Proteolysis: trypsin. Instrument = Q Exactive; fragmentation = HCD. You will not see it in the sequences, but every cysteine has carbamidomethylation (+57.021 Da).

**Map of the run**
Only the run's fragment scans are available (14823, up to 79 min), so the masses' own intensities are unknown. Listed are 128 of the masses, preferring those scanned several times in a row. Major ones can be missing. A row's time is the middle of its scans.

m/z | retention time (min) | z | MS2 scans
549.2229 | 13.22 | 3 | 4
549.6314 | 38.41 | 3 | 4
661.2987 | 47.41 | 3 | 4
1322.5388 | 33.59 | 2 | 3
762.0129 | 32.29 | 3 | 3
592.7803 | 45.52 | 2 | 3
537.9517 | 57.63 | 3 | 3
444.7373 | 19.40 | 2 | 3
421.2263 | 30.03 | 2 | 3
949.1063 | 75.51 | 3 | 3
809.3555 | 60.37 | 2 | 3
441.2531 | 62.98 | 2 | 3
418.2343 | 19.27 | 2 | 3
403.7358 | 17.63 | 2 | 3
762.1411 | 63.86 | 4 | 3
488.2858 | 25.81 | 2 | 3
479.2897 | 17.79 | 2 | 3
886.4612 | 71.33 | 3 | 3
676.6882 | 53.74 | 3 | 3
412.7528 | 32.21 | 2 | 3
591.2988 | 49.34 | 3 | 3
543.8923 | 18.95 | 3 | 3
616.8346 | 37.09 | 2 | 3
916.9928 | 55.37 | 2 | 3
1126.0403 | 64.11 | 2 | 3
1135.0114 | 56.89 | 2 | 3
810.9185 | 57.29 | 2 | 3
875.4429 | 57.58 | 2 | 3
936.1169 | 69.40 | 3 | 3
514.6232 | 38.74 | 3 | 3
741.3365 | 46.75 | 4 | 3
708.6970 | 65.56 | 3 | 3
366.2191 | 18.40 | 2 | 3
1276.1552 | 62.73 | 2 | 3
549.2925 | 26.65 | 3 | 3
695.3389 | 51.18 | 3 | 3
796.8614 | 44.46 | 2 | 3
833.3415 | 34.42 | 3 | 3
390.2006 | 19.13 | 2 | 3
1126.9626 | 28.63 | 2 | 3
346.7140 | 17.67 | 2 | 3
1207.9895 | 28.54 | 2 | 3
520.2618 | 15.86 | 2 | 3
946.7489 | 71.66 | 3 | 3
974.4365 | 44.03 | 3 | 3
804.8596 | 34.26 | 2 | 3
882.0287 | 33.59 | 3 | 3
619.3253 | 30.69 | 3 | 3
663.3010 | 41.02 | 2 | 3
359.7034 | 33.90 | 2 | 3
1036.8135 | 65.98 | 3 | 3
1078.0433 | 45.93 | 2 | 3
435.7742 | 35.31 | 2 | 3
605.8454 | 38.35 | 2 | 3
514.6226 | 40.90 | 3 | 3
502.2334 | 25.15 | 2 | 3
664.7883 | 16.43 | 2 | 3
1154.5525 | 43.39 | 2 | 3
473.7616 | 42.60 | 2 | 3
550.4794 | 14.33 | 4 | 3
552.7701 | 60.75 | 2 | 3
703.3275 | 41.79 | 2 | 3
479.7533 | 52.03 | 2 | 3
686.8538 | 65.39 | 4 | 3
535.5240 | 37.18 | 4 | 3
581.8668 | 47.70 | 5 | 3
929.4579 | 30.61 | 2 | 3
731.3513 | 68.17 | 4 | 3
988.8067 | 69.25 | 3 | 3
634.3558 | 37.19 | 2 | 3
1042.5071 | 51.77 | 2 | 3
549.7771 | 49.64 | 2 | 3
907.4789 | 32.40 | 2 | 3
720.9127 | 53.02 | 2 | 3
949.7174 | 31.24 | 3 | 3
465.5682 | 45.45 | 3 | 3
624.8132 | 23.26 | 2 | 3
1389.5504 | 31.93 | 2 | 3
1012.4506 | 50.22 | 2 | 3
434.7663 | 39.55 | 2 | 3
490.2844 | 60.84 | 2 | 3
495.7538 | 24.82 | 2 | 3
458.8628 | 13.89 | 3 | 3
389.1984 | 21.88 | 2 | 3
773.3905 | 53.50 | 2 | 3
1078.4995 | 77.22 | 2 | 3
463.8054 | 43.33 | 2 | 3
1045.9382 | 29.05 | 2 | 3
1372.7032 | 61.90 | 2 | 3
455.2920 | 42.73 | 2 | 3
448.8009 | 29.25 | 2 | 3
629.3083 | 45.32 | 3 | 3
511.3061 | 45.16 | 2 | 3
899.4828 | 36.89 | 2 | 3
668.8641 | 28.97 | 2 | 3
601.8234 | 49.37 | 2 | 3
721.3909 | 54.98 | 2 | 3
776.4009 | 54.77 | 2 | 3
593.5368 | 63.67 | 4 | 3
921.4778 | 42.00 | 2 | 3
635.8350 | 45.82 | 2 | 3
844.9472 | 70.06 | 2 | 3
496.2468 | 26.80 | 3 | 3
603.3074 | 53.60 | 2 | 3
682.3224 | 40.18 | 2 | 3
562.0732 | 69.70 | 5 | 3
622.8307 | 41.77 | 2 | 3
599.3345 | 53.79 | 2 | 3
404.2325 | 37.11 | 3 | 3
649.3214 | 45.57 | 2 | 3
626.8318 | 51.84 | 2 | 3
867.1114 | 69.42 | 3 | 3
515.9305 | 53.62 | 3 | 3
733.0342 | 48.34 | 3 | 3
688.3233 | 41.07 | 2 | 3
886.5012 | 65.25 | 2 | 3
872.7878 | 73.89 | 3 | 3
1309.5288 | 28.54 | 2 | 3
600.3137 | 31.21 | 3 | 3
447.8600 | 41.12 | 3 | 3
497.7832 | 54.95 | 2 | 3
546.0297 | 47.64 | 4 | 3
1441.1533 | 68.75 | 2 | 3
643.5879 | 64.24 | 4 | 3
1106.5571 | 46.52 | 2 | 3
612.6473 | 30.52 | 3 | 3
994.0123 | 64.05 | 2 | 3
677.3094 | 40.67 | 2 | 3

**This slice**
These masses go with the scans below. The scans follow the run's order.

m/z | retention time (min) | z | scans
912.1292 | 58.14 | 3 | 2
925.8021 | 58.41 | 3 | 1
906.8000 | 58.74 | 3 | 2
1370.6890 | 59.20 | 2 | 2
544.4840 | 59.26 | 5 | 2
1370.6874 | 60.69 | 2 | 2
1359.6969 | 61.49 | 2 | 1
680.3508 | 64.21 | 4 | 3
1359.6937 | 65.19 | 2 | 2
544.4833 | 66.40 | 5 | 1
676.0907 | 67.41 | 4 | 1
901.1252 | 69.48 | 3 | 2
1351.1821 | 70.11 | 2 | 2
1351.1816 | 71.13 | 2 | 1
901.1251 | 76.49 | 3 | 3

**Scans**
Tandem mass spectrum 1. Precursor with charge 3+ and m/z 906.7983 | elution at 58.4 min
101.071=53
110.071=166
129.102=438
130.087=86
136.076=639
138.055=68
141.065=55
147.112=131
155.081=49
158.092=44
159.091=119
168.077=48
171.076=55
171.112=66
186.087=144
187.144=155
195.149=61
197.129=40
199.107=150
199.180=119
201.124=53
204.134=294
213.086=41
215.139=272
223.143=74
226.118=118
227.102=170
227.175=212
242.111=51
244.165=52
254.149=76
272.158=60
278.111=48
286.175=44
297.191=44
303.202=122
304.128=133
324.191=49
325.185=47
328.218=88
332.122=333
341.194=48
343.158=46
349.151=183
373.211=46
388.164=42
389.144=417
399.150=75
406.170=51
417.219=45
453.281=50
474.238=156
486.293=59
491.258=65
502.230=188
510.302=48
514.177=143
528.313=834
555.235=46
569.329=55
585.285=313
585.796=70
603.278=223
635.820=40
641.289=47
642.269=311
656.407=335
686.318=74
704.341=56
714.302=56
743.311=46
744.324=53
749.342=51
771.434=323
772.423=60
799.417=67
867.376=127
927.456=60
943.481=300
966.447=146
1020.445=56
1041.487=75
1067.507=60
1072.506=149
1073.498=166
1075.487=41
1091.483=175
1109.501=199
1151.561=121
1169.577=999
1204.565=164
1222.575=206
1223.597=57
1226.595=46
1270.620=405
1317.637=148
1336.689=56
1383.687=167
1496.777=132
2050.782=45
Leading candidate: QGYGLTETTSAILITPEGDDKPGAVGK, 99%
Fragment ions: 147.112: y1, 204.134: y2, 303.202: y3, 528.313: y6, 656.407: y7, 771.434: y8, 943.481: y10, 1072.506: y11, 1169.577: y12, 585.285: y12^2, 1270.620: y13, 635.820: y13^2, 1383.687: y14, 1496.777: y15, 186.087: b2, 349.151: b3, 406.170: b4, 749.342: b7, 1109.501: b11, 1222.575: b12, 129.102: y1-H2O, 130.087: y1-NH3, 286.175: y3-NH3, 1151.561: y12-H2O, 168.077: b2-H2O, 332.122: b3-NH3, 388.164: b4-H2O, 389.144: b4-NH3, 502.230: b5-NH3, 603.278: b6-NH3, 1020.445: b10-H2O, 1091.483: b11-H2O, 1204.565: b12-H2O, 101.071: a1, 158.092: a2, 155.081: int(PG), 171.112: int(GL), 187.144: int(LT-CO), 197.129: int(LT-H2O), 199.107: int(TP), 199.180: int(IL-CO), 215.139: int(LT), 226.118: int(PGA), 227.102: int(PE), 227.175: int(IL), 254.149: int(GLT-H2O), 272.158: int(GLT), 278.111: int(GYG), 325.185: int(PGAV), 399.150: int(PEGD), 514.177: int(PEGDD), 642.269: int(PEGDDK), 136.076: Imm-Y

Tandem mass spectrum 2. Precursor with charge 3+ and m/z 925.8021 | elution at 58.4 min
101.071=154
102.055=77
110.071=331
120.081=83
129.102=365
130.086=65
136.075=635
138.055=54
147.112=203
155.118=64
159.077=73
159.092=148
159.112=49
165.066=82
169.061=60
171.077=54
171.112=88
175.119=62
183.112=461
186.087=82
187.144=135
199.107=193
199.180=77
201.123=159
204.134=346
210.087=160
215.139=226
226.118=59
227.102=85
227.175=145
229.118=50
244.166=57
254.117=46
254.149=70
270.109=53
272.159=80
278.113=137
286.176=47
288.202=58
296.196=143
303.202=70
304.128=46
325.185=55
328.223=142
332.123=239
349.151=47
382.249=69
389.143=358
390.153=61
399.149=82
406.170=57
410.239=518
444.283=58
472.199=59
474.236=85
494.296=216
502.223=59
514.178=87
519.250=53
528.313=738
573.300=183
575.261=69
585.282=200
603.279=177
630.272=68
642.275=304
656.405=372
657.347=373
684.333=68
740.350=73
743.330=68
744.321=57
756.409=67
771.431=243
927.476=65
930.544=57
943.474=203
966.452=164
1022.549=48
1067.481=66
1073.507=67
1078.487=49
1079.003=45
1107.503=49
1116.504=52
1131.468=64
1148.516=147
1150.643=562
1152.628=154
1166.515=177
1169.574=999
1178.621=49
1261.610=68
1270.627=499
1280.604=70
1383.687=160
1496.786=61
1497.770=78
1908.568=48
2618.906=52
Leading candidate: unknown

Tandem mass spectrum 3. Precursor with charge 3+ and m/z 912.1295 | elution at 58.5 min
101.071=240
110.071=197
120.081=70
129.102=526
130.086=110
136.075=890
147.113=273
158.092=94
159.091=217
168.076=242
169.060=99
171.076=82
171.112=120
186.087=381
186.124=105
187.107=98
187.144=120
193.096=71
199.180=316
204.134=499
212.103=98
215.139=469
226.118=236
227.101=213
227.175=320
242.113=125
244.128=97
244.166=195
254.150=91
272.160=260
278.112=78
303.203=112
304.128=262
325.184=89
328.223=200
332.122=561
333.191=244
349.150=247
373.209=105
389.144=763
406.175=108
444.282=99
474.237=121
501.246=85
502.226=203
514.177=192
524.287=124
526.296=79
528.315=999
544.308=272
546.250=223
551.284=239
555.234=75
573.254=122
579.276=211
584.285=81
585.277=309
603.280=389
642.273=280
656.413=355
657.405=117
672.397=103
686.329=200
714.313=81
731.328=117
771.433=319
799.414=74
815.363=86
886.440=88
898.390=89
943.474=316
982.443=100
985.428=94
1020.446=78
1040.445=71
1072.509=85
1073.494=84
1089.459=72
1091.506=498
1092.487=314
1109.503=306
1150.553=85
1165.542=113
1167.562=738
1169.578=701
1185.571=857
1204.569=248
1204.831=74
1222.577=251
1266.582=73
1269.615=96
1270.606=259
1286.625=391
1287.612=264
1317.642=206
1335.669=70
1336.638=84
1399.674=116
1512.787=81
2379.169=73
Against scan 1, this peptide measures about 15.99 Da heavier. Recurring here: that scan's y1, y2, y3, y6, y7, y8, y10 and y11. Moved by the same mass: that scan's y12 to 1185.571, y13 to 1286.625, y15 to 1512.787.
Leading candidate: QGYGLTETTSAILITP[Oxidation]EGDDKPGAVGK, 70%
Fragment ions: 147.113: y1, 204.134: y2, 303.203: y3, 528.315: y6, 656.413: y7, 771.433: y8, 943.474: y10, 1072.509: y11, 1185.571: y12, 1286.625: y13, 1512.787: y15, 186.087: b2, 349.150: b3, 406.175: b4, 1109.503: b11, 1222.577: b12, 1335.669: b13, 129.102: y1-H2O, 130.086: y1-NH3, 186.124: y2-H2O, 187.107: y2-NH3, 1167.562: y12-H2O, 584.285: y12-H2O^2, 1269.615: y13-NH3, 168.076: b2-H2O, 169.060: b2-NH3, 332.122: b3-NH3, 389.144: b4-NH3, 501.246: b5-H2O, 502.226: b5-NH3, 603.280: b6-NH3, 731.328: b7-H2O, 1020.446: b10-H2O, 1091.506: b11-H2O, 1092.487: b11-NH3, 1204.569: b12-H2O, 1317.642: b13-H2O, 101.071: a1, 158.092: a2, 171.112: int(GL), 187.144: int(LT-CO), 199.180: int(IL-CO), 215.139: int(LT), 226.118: int(PGA), 227.175: int(IL), 244.128: int(DK), 254.150: int(GLT-H2O), 272.160: int(GLT), 278.112: int(GYG), 325.184: int(PGAV), 328.223: int(LIT), 373.209: int(TSAI), 136.075: Imm-Y

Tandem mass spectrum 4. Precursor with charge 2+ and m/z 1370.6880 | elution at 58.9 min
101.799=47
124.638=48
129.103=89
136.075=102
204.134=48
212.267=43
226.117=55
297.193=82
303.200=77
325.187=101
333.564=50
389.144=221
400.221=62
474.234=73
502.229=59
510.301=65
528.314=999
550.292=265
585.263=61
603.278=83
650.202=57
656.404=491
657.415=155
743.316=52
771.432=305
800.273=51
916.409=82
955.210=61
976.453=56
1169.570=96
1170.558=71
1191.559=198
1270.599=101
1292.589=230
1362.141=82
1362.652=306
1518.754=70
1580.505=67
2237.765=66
Leading candidate: QGYGLTETTSAILITPEGDDKPGAVGK with a sodium ion in place of a proton (+21.982 Da) (unlocalised), 40%
Fragment ions: 204.134: y2, 303.200: y3, 528.314: y6, 656.404: y7, 771.432: y8, 1191.559: y12, 1292.589: y13, 1518.754: y15, 129.103: y1-H2O, 389.144: b4-NH3, 502.229: b5-NH3, 603.278: b6-NH3, 1362.141: parent-NH3^2, 226.117: int(PGA), 325.187: int(PGAV), 136.075: Imm-Y

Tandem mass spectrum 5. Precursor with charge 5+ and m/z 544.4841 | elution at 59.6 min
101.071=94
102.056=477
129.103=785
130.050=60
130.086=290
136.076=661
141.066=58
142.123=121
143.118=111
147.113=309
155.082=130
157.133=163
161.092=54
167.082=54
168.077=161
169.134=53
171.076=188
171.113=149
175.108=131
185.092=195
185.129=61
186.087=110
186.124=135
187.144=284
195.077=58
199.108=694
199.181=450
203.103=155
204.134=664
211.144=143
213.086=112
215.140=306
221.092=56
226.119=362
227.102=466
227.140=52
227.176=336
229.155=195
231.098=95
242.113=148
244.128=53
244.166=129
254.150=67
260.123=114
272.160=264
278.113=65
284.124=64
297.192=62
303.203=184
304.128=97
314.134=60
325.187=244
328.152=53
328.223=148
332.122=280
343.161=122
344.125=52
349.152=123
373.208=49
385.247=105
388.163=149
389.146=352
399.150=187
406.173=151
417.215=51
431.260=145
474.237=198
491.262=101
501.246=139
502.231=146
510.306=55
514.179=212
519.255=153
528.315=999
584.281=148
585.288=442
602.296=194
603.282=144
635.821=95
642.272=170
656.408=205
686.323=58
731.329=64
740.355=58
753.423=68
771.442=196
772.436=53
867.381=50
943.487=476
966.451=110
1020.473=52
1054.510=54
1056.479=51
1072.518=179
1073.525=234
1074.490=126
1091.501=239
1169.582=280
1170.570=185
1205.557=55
Same neutral mass as scan 1, at another charge. Recurring here: that scan's y6, y7, y8, y10, y11, y12, y12^2 and y13^2.
Leading candidate: QGYGLTETTSAILITPEGDDKPGAVGK, 99%
Fragment ions: 147.113: y1, 204.134: y2, 303.203: y3, 431.260: y5, 528.315: y6, 656.408: y7, 771.442: y8, 943.487: y10, 1072.518: y11, 1169.582: y12, 585.288: y12^2, 635.821: y13^2, 186.087: b2, 349.152: b3, 406.173: b4, 519.255: b5, 129.103: y1-H2O, 130.086: y1-NH3, 186.124: y2-H2O, 753.423: y8-H2O, 1054.510: y11-H2O, 168.077: b2-H2O, 332.122: b3-NH3, 388.163: b4-H2O, 389.146: b4-NH3, 501.246: b5-H2O, 502.231: b5-NH3, 602.296: b6-H2O, 603.282: b6-NH3, 731.329: b7-H2O, 1020.473: b10-H2O, 1091.501: b11-H2O, 1205.557: b12-NH3, 101.071: a1, 491.262: a5, 143.118: int(GL-CO), 155.082: int(PG), 157.133: int(AI-CO), 171.113: int(GL), 175.108: int(TT-CO), 185.092: int(TT-H2O), 185.129: int(AI), 187.144: int(LT-CO), 199.108: int(TP), 199.181: int(IL-CO), 203.103: int(TT), 213.086: int(TE-H2O), 215.140: int(LT), 221.092: int(GY), 226.119: int(PGA), 227.102: int(PE), 227.176: int(IL), 231.098: int(TE), 242.113: int(TSA-H2O), 244.128: int(DK), 254.150: int(GLT-H2O), 260.123: int(TSA), 272.160: int(GLT), 278.113: int(GYG), 284.124: int(PEG), 325.187: int(PGAV), 328.152: int(TPE), 328.223: int(LIT), 373.208: int(TSAI), 385.247: int(SAIL), 399.150: int(PEGD), 514.179: int(PEGDD), 642.272: int(PEGDDK), 102.056: Imm-E, 136.076: Imm-Y, 1073.525: y11 M+1

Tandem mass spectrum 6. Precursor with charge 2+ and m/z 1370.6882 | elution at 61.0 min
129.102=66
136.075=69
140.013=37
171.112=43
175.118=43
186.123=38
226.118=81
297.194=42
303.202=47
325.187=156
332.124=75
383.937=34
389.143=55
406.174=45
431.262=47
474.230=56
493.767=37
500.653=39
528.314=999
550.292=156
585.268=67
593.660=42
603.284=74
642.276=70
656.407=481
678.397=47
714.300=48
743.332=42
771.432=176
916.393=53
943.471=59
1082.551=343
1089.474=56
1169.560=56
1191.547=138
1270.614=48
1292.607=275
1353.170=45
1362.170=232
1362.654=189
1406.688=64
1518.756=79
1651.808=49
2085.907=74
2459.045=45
Leading candidate: QGYGLTETTSAILITPEGDDKPGAVGK, carrying a sodium ion in place of a proton (+21.982 Da) at an undetermined site, 40%
Fragment ions: 303.202: y3, 431.262: y5, 528.314: y6, 656.407: y7, 771.432: y8, 943.471: y10, 1191.547: y12, 1292.607: y13, 1518.756: y15, 406.174: b4, 129.102: y1-H2O, 186.123: y2-H2O, 332.124: b3-NH3, 389.143: b4-NH3, 603.284: b6-NH3, 1362.170: parent-NH3^2, 171.112: int(GL), 226.118: int(PGA), 325.187: int(PGAV), 136.075: Imm-Y

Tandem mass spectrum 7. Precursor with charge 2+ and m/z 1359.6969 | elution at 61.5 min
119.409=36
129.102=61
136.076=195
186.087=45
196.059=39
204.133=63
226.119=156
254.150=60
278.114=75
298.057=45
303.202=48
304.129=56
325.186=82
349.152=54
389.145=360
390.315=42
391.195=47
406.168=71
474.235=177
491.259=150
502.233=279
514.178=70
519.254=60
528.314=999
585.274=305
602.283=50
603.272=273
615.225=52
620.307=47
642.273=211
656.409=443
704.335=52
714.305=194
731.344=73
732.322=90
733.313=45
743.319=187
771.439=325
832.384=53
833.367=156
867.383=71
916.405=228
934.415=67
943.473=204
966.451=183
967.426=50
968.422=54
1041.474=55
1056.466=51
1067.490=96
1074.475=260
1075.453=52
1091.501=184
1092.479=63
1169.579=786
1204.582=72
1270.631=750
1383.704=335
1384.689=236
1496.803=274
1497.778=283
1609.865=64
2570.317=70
The same neutral mass as scan 5, in a different charge state, but 2 min later. The peaks in common include that scan's b5, y2, y3, y6, y7, y8, y10 and y12.
Leading candidate: QGYGLTETTSAILITPEGDDKPGAVGK, 99%
Fragment ions: 204.133: y2, 303.202: y3, 528.314: y6, 656.409: y7, 771.439: y8, 943.473: y10, 1169.579: y12, 1270.631: y13, 1383.704: y14, 1496.803: y15, 1609.865: y16, 186.087: b2, 349.152: b3, 406.168: b4, 519.254: b5, 620.307: b6, 129.102: y1-H2O, 389.145: b4-NH3, 502.233: b5-NH3, 602.283: b6-H2O, 603.272: b6-NH3, 731.344: b7-H2O, 732.322: b7-NH3, 832.384: b8-H2O, 833.367: b8-NH3, 934.415: b9-NH3, 1091.501: b11-H2O, 1092.479: b11-NH3, 1204.582: b12-H2O, 491.259: a5, 226.119: int(PGA), 278.114: int(GYG), 325.186: int(PGAV), 391.195: int(GYGL), 514.178: int(PEGDD), 642.273: int(PEGDDK), 136.076: Imm-Y

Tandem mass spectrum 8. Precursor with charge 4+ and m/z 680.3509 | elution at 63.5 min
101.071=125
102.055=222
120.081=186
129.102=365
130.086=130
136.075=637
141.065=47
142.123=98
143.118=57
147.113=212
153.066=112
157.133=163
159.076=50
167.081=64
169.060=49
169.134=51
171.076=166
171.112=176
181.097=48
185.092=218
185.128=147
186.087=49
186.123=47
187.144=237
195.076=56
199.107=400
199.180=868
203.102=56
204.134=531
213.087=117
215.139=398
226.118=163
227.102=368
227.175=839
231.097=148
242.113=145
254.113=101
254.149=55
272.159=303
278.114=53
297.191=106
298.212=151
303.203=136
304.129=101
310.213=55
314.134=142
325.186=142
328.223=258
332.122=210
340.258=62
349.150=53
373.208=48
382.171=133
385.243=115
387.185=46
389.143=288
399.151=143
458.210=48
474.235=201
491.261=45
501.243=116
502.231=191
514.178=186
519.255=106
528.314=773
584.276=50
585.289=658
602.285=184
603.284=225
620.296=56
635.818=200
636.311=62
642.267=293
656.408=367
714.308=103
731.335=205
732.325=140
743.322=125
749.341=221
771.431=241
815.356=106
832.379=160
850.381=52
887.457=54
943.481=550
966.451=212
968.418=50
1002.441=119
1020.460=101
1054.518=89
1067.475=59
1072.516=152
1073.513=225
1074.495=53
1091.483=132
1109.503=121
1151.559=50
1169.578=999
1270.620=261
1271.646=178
Same neutral mass as scan 1, at another charge, but 5 min later. The peaks in common include that scan's y7, y8, y10, y11, y12, y12^2, y13 and y13^2.
Leading candidate: QGYGLTETTSAILITPEGDDKPGAVGK, 99%
Fragment ions: 147.113: y1, 204.134: y2, 303.203: y3, 528.314: y6, 656.408: y7, 771.431: y8, 943.481: y10, 1072.516: y11, 1169.578: y12, 585.289: y12^2, 1270.620: y13, 635.818: y13^2, 186.087: b2, 349.150: b3, 519.255: b5, 620.296: b6, 749.341: b7, 1109.503: b11, 129.102: y1-H2O, 130.086: y1-NH3, 186.123: y2-H2O, 1054.518: y11-H2O, 1151.559: y12-H2O, 169.060: b2-NH3, 332.122: b3-NH3, 389.143: b4-NH3, 501.243: b5-H2O, 502.231: b5-NH3, 602.285: b6-H2O, 731.335: b7-H2O, 732.325: b7-NH3, 832.379: b8-H2O, 1020.460: b10-H2O, 101.071: a1, 491.261: a5, 141.065: int(SA-H2O), 143.118: int(GL-CO), 157.133: int(AI-CO), 159.076: int(SA), 171.112: int(GL), 181.097: int(TP-H2O), 185.092: int(TT-H2O), 185.128: int(AI), 187.144: int(LT-CO), 199.107: int(TP), 199.180: int(IL-CO), 203.102: int(TT), 213.087: int(TE-H2O), 215.139: int(LT), 226.118: int(PGA), 227.102: int(PE), 227.175: int(IL), 231.097: int(TE), 254.149: int(GLT-H2O), 272.159: int(GLT), 278.114: int(GYG), 298.212: int(AIL), 310.213: int(LIT-H2O), 325.186: int(PGAV), 328.223: int(LIT), 340.258: int(ILI), 373.208: int(TSAI), 385.243: int(SAIL), 399.151: int(PEGD), 514.178: int(PEGDD), 642.267: int(PEGDDK), 102.055: Imm-E, 136.075: Imm-Y

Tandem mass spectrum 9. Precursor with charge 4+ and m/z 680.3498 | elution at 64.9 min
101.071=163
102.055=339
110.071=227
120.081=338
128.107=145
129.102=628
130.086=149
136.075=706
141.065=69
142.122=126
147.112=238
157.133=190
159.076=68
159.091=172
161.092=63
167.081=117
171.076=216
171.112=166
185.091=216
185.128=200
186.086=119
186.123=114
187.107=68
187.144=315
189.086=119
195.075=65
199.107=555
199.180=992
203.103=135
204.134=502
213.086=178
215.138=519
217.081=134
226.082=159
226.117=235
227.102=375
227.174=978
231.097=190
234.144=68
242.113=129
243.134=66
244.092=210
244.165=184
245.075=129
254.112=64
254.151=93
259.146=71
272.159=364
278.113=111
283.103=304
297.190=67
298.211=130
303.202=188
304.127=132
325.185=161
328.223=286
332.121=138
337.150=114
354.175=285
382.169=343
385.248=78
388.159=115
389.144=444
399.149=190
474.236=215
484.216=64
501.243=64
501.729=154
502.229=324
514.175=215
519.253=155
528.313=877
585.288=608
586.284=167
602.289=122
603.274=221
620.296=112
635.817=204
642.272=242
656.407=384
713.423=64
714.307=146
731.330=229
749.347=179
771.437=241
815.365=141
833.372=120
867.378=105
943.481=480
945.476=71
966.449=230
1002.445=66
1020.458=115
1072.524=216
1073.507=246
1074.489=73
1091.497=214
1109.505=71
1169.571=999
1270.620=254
Same neutral mass as scan 1, at another charge, but 6 min later. The peaks in common include scan 1's y7, y8, y10, y11, y12, y12^2, y13 and y13^2.
Leading candidate: QGYGLTETTSAILITPEGDDKPGAVGK, 99%
Fragment ions: 147.112: y1, 204.134: y2, 303.202: y3, 528.313: y6, 656.407: y7, 771.437: y8, 943.481: y10, 1072.524: y11, 1169.571: y12, 585.288: y12^2, 1270.620: y13, 635.817: y13^2, 186.086: b2, 519.253: b5, 620.296: b6, 749.347: b7, 1109.505: b11, 129.102: y1-H2O, 130.086: y1-NH3, 186.123: y2-H2O, 187.107: y2-NH3, 332.121: b3-NH3, 388.159: b4-H2O, 389.144: b4-NH3, 501.243: b5-H2O, 502.229: b5-NH3, 602.289: b6-H2O, 603.274: b6-NH3, 731.330: b7-H2O, 833.372: b8-NH3, 1020.458: b10-H2O, 1091.497: b11-H2O, 101.071: a1, 226.117: int(PGA), 254.151: int(GLT-H2O), 272.159: int(GLT), 278.113: int(GYG), 298.211: int(AIL), 325.185: int(PGAV), 328.223: int(LIT), 399.149: int(PEGD), 514.175: int(PEGDD), 642.272: int(PEGDDK), 102.055: Imm-E, 136.075: Imm-Y

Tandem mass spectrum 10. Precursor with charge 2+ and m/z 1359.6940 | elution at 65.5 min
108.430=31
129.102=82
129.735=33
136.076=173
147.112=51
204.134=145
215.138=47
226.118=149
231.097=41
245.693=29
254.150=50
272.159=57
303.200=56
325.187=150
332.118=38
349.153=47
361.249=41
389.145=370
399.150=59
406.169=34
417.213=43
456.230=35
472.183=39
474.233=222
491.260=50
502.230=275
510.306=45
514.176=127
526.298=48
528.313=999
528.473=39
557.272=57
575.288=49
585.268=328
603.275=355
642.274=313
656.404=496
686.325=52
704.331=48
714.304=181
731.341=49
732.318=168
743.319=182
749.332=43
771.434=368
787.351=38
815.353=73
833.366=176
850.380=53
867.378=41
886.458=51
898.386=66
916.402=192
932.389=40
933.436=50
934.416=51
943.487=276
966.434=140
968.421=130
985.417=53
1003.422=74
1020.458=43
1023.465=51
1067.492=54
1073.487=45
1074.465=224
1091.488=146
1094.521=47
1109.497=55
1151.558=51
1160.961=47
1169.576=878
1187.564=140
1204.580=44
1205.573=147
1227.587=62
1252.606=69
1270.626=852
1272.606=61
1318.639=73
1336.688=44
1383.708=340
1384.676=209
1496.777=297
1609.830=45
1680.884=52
The same neutral mass as scan 1, at another charge, but 7 min later. Shared peaks include that scan's y6, y7, y8, y10, y12, y13, y14 and y15.
Leading candidate: QGYGLTETTSAILITPEGDDKPGAVGK, 99%
Fragment ions: 147.112: y1, 204.134: y2, 303.200: y3, 528.313: y6, 656.404: y7, 771.434: y8, 886.458: y9, 943.487: y10, 1169.576: y12, 1270.626: y13, 1383.708: y14, 1496.777: y15, 1680.884: y17, 349.153: b3, 406.169: b4, 749.332: b7, 850.380: b8, 1109.497: b11, 129.102: y1-H2O, 1151.558: y12-H2O, 1252.606: y13-H2O, 332.118: b3-NH3, 389.145: b4-NH3, 502.230: b5-NH3, 603.275: b6-NH3, 731.341: b7-H2O, 732.318: b7-NH3, 833.366: b8-NH3, 933.436: b9-H2O, 934.416: b9-NH3, 1020.458: b10-H2O, 1091.488: b11-H2O, 1204.580: b12-H2O, 1205.573: b12-NH3, 1318.639: b13-NH3, 215.138: int(LT), 226.118: int(PGA), 231.097: int(TE), 254.150: int(GLT-H2O), 272.159: int(GLT), 325.187: int(PGAV), 399.150: int(PEGD), 514.176: int(PEGDD), 642.274: int(PEGDDK), 136.076: Imm-Y

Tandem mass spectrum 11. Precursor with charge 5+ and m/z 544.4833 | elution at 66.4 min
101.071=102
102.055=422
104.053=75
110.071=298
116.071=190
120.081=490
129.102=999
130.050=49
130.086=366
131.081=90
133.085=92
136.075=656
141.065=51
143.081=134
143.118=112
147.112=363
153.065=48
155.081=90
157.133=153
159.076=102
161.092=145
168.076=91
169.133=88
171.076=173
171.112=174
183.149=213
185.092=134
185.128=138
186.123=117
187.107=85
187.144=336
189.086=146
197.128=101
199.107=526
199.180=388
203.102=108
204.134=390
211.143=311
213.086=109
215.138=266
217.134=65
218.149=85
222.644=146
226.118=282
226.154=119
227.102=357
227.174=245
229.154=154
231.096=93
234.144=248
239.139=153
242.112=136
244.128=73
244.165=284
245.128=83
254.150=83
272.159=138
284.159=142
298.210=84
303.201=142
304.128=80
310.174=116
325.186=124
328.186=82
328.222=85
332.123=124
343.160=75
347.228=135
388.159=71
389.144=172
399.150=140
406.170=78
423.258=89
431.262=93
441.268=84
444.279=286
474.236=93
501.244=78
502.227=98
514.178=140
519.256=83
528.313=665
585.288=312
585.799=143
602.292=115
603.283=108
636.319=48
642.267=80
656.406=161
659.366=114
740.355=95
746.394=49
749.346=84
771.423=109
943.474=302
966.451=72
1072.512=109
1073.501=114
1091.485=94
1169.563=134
Same neutral mass as scan 7, at another charge, but 5 min later. Shared peaks include that scan's b5, y2, y3, y6, y7, y8, y10 and y12.
Leading candidate: QGYGLTETTSAILITPEGDDKPGAVGK, 99%
Fragment ions: 147.112: y1, 204.134: y2, 303.201: y3, 431.262: y5, 528.313: y6, 656.406: y7, 771.423: y8, 943.474: y10, 1072.512: y11, 1169.563: y12, 585.288: y12^2, 406.170: b4, 519.256: b5, 749.346: b7, 129.102: y1-H2O, 130.086: y1-NH3, 186.123: y2-H2O, 187.107: y2-NH3, 168.076: b2-H2O, 332.123: b3-NH3, 388.159: b4-H2O, 389.144: b4-NH3, 501.244: b5-H2O, 502.227: b5-NH3, 602.292: b6-H2O, 603.283: b6-NH3, 1091.485: b11-H2O, 101.071: a1, 226.118: int(PGA), 254.150: int(GLT-H2O), 272.159: int(GLT), 298.210: int(AIL), 325.186: int(PGAV), 328.222: int(LIT), 399.150: int(PEGD), 514.178: int(PEGDD), 642.267: int(PEGDDK), 102.055: Imm-E, 136.075: Imm-Y

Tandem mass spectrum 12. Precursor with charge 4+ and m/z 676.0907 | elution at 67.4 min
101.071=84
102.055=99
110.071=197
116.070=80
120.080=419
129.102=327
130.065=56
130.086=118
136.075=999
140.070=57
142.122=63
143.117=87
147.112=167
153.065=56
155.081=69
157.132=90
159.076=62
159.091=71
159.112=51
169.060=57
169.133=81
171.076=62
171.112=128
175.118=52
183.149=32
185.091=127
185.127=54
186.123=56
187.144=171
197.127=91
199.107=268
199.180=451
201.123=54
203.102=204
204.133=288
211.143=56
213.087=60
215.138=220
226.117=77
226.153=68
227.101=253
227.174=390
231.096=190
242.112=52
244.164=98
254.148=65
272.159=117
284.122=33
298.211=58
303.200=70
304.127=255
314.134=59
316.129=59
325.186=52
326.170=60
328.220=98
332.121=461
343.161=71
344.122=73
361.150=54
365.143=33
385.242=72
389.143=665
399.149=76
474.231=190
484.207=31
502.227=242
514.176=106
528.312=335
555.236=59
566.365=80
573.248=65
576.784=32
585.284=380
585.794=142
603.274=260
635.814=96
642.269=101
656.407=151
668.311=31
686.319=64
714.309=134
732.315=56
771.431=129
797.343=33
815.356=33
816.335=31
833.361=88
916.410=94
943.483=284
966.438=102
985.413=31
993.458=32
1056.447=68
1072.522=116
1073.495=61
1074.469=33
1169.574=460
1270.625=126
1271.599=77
Relative to scan 9, this peptide measures about 17.04 Da lighter. Shared peaks include scan 9's y6, y7, y8, y10, y11, y12, y13 and y13^2. Shifted by that mass: that scan's b5 to 502.227, b6 to 603.274, b7 to 732.315.
Leading candidate: [Gln->pyro-Glu]-QGYGLTETTSAILITPEGDDKPGAVGK, 99%
Fragment ions: 147.112: y1, 204.133: y2, 303.200: y3, 528.312: y6, 656.407: y7, 771.431: y8, 943.483: y10, 1072.522: y11, 1169.574: y12, 1270.625: y13, 635.814: y13^2, 169.060: b2, 332.121: b3, 389.143: b4, 502.227: b5, 603.274: b6, 732.315: b7, 833.361: b8, 129.102: y1-H2O, 130.086: y1-NH3, 186.123: y2-H2O, 714.309: b7-H2O, 815.356: b8-H2O, 816.335: b8-NH3, 1074.469: b11-H2O, 304.127: a3, 361.150: a4, 474.231: a5, 143.117: int(GL-CO), 155.081: int(PG), 157.132: int(AI-CO), 159.076: int(SA), 171.112: int(GL), 185.091: int(TT-H2O), 185.127: int(AI), 187.144: int(LT-CO), 197.127: int(LT-H2O), 199.107: int(TP), 199.180: int(IL-CO), 203.102: int(TT), 213.087: int(TE-H2O), 215.138: int(LT), 226.117: int(PGA), 226.153: int(KP), 227.101: int(PE), 227.174: int(IL), 231.096: int(TE), 254.148: int(GLT-H2O), 272.159: int(GLT), 284.122: int(PEG), 298.211: int(AIL), 325.186: int(PGAV), 328.220: int(LIT), 385.242: int(SAIL), 399.149: int(PEGD), 514.176: int(PEGDD), 642.269: int(PEGDDK), 101.071: Imm-Q, 102.055: Imm-E, 136.075: Imm-Y

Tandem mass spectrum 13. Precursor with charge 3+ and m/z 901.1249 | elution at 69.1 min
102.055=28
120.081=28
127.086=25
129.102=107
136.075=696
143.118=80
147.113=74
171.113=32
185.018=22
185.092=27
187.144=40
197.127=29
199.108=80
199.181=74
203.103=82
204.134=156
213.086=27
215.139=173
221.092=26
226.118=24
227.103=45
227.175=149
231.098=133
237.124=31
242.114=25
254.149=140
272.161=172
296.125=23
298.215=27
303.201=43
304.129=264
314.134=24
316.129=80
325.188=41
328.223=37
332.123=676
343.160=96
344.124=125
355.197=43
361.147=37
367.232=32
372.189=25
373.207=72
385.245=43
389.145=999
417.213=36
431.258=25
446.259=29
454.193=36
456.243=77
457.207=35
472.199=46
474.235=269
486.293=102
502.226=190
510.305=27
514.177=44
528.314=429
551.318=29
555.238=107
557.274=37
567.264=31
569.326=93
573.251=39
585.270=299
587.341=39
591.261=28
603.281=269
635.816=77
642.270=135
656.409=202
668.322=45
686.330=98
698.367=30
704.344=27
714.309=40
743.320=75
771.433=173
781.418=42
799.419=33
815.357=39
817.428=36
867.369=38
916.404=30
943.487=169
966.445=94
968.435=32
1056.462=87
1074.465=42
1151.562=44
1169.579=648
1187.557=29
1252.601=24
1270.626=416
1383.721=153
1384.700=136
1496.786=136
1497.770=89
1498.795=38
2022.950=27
Same neutral mass as scan 12, in a different charge state, but 2 min later. The peaks in common include scan 12's y3, y6, y7, y8, y10, y12, y13 and y13^2.
Leading candidate: [Gln->pyro-Glu]-QGYGLTETTSAILITPEGDDKPGAVGK, 99%
Fragment ions: 147.113: y1, 204.134: y2, 303.201: y3, 431.258: y5, 528.314: y6, 656.409: y7, 771.433: y8, 943.487: y10, 1169.579: y12, 1270.626: y13, 635.816: y13^2, 1383.721: y14, 1496.786: y15, 332.123: b3, 389.145: b4, 502.226: b5, 603.281: b6, 129.102: y1-H2O, 1151.562: y12-H2O, 1252.601: y13-H2O, 585.270: b6-H2O, 714.309: b7-H2O, 815.357: b8-H2O, 916.404: b9-H2O, 1074.465: b11-H2O, 1187.557: b12-H2O, 304.129: a3, 361.147: a4, 474.235: a5, 143.118: int(GL-CO), 171.113: int(GL), 185.092: int(TT-H2O), 187.144: int(LT-CO), 197.127: int(LT-H2O), 199.108: int(TP), 199.181: int(IL-CO), 203.103: int(TT), 213.086: int(TE-H2O), 215.139: int(LT), 221.092: int(GY), 226.118: int(PGA), 227.103: int(PE), 227.175: int(IL), 231.098: int(TE), 254.149: int(GLT-H2O), 272.161: int(GLT), 298.215: int(AIL), 325.188: int(PGAV), 328.223: int(LIT), 373.207: int(TSAI), 385.245: int(SAIL), 514.177: int(PEGDD), 642.270: int(PEGDDK), 102.055: Imm-E, 136.075: Imm-Y

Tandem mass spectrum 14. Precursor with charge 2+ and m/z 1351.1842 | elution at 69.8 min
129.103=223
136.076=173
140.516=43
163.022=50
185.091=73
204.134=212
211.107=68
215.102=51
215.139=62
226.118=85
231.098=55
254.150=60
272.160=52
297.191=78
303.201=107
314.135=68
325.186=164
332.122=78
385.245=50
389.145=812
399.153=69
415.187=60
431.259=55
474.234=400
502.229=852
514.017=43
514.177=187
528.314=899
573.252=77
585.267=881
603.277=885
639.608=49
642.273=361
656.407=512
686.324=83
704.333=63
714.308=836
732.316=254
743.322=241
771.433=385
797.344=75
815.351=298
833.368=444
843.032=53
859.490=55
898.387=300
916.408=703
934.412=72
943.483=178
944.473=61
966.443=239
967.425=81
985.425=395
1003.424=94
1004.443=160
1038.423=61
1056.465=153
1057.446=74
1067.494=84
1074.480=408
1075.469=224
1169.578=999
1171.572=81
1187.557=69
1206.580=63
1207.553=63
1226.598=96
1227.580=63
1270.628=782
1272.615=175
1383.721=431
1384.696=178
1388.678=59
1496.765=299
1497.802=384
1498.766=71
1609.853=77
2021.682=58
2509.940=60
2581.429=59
Same neutral mass as scan 13, in a different charge state. Recurring here: that scan's y5, y6, y7, y8, y10, y12, y13 and y14.
Leading candidate: [Gln->pyro-Glu]-QGYGLTETTSAILITPEGDDKPGAVGK, 99%
Fragment ions: 204.134: y2, 303.201: y3, 431.259: y5, 528.314: y6, 656.407: y7, 771.433: y8, 943.483: y10, 1169.578: y12, 1270.628: y13, 1383.721: y14, 332.122: b3, 389.145: b4, 502.229: b5, 603.277: b6, 732.316: b7, 833.368: b8, 934.412: b9, 129.103: y1-H2O, 585.267: b6-H2O, 714.308: b7-H2O, 815.351: b8-H2O, 916.408: b9-H2O, 1003.424: b10-H2O, 1074.480: b11-H2O, 1075.469: b11-NH3, 1187.557: b12-H2O, 474.234: a5, 215.139: int(LT), 226.118: int(PGA), 231.098: int(TE), 254.150: int(GLT-H2O), 272.160: int(GLT), 325.186: int(PGAV), 385.245: int(SAIL), 399.153: int(PEGD), 514.177: int(PEGDD), 642.273: int(PEGDDK), 136.076: Imm-Y

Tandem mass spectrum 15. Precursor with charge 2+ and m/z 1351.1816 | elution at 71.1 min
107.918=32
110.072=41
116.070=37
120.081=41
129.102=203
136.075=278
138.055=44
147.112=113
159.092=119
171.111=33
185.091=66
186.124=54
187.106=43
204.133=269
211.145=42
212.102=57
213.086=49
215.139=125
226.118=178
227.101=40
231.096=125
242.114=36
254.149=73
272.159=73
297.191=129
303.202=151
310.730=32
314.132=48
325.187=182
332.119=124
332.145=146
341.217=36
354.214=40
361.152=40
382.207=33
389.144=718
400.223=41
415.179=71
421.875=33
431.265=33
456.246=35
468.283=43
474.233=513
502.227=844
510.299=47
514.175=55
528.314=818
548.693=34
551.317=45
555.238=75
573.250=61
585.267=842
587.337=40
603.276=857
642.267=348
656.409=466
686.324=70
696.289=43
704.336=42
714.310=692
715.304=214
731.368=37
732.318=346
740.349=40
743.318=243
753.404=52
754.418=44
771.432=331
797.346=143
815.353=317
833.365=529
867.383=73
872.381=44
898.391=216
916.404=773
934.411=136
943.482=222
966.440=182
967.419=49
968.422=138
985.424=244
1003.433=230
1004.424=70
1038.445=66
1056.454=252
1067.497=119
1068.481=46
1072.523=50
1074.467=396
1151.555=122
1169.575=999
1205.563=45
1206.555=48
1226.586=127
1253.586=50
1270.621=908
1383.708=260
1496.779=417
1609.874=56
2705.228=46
The same neutral mass as scan 13, in a different charge state, but 2 min later. The peaks in common include that scan's y6, y7, y8, y10, y12, y13, y14 and y15.
Leading candidate: [Gln->pyro-Glu]-QGYGLTETTSAILITPEGDDKPGAVGK, 99%
Fragment ions: 147.112: y1, 204.133: y2, 303.202: y3, 528.314: y6, 656.409: y7, 771.432: y8, 943.482: y10, 1072.523: y11, 1169.575: y12, 1270.621: y13, 1383.708: y14, 1496.779: y15, 1609.874: y16, 332.119: b3, 389.144: b4, 502.227: b5, 603.276: b6, 732.318: b7, 833.365: b8, 934.411: b9, 1205.563: b12, 129.102: y1-H2O, 186.124: y2-H2O, 187.106: y2-NH3, 1151.555: y12-H2O, 1253.586: y13-NH3, 585.267: b6-H2O, 714.310: b7-H2O, 815.353: b8-H2O, 916.404: b9-H2O, 1003.433: b10-H2O, 1004.424: b10-NH3, 1074.467: b11-H2O, 361.152: a4, 474.233: a5, 171.111: int(GL), 213.086: int(TE-H2O), 215.139: int(LT), 226.118: int(PGA), 227.101: int(PE), 231.096: int(TE), 254.149: int(GLT-H2O), 272.159: int(GLT), 314.132: int(TET-H2O), 325.187: int(PGAV), 332.145: int(TET), 354.214: int(KPGA), 382.207: int(PGAVG), 514.175: int(PEGDD), 642.267: int(PEGDDK), 136.075: Imm-Y

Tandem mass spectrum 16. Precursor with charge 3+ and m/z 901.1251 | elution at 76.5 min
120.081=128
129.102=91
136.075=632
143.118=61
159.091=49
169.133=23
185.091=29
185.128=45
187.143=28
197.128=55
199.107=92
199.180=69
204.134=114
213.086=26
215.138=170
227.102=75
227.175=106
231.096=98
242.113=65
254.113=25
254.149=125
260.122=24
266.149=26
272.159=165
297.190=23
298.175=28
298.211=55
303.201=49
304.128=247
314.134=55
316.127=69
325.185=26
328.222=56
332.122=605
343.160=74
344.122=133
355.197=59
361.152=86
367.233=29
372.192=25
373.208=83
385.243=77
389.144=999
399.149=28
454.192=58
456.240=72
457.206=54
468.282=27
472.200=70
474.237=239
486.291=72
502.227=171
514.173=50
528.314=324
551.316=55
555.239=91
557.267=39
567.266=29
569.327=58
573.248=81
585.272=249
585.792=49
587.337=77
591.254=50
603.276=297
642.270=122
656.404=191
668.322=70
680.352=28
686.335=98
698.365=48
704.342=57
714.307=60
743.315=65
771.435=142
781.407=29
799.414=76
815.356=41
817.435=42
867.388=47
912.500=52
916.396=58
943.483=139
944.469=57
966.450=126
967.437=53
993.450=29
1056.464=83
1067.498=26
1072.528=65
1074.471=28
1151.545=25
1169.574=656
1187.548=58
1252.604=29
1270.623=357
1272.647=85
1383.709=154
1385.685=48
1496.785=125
The same neutral mass as scan 14, in a different charge state, but 7 min later. The peaks in common include that scan's y3, y6, y7, y8, y10, y12, y13 and y14.
Leading candidate: [Gln->pyro-Glu]-QGYGLTETTSAILITPEGDDKPGAVGK, 99%
Fragment ions: 204.134: y2, 303.201: y3, 528.314: y6, 656.404: y7, 771.435: y8, 943.483: y10, 1072.528: y11, 1169.574: y12, 1270.623: y13, 1383.709: y14, 1496.785: y15, 332.122: b3, 389.144: b4, 502.227: b5, 603.276: b6, 129.102: y1-H2O, 1252.604: y13-H2O, 585.272: b6-H2O, 714.307: b7-H2O, 815.356: b8-H2O, 916.396: b9-H2O, 1074.471: b11-H2O, 1187.548: b12-H2O, 304.128: a3, 361.152: a4, 185.128: int(AI), 187.143: int(LT-CO), 197.128: int(LT-H2O), 199.107: int(TP), 199.180: int(IL-CO), 213.086: int(TE-H2O), 215.138: int(LT), 227.102: int(PE), 227.175: int(IL), 231.096: int(TE), 242.113: int(TSA-H2O), 254.149: int(GLT-H2O), 260.122: int(TSA), 272.159: int(GLT), 298.211: int(AIL), 325.185: int(PGAV), 328.222: int(LIT), 373.208: int(TSAI), 385.243: int(SAIL), 399.149: int(PEGD), 514.173: int(PEGDD), 642.270: int(PEGDDK), 136.075: Imm-Y

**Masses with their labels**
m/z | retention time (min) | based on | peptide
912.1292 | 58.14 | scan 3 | QGYGLTETTSAILITP[Oxidation]EGDDKPGAVGK (uncertain)
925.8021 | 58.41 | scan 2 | unassigned
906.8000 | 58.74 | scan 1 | QGYGLTETTSAILITPEGDDKPGAVGK
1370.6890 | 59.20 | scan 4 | QGYGLTETTSAILITPEGDDKPGAVGK plus a sodium ion in place of a proton (+21.982 Da), site not determined (only a guess)
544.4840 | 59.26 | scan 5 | QGYGLTETTSAILITPEGDDKPGAVGK
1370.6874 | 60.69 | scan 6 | QGYGLTETTSAILITPEGDDKPGAVGK with a sodium ion in place of a proton (+21.982 Da); the site is not settled (only a guess)
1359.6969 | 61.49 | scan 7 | QGYGLTETTSAILITPEGDDKPGAVGK
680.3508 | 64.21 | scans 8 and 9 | QGYGLTETTSAILITPEGDDKPGAVGK
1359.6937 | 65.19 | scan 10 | QGYGLTETTSAILITPEGDDKPGAVGK
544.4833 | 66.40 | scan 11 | QGYGLTETTSAILITPEGDDKPGAVGK
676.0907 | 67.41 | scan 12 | [Gln->pyro-Glu]-QGYGLTETTSAILITPEGDDKPGAVGK
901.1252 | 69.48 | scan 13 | [Gln->pyro-Glu]-QGYGLTETTSAILITPEGDDKPGAVGK
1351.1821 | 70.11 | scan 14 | [Gln->pyro-Glu]-QGYGLTETTSAILITPEGDDKPGAVGK
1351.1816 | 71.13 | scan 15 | [Gln->pyro-Glu]-QGYGLTETTSAILITPEGDDKPGAVGK
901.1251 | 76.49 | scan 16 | [Gln->pyro-Glu]-QGYGLTETTSAILITPEGDDKPGAVGK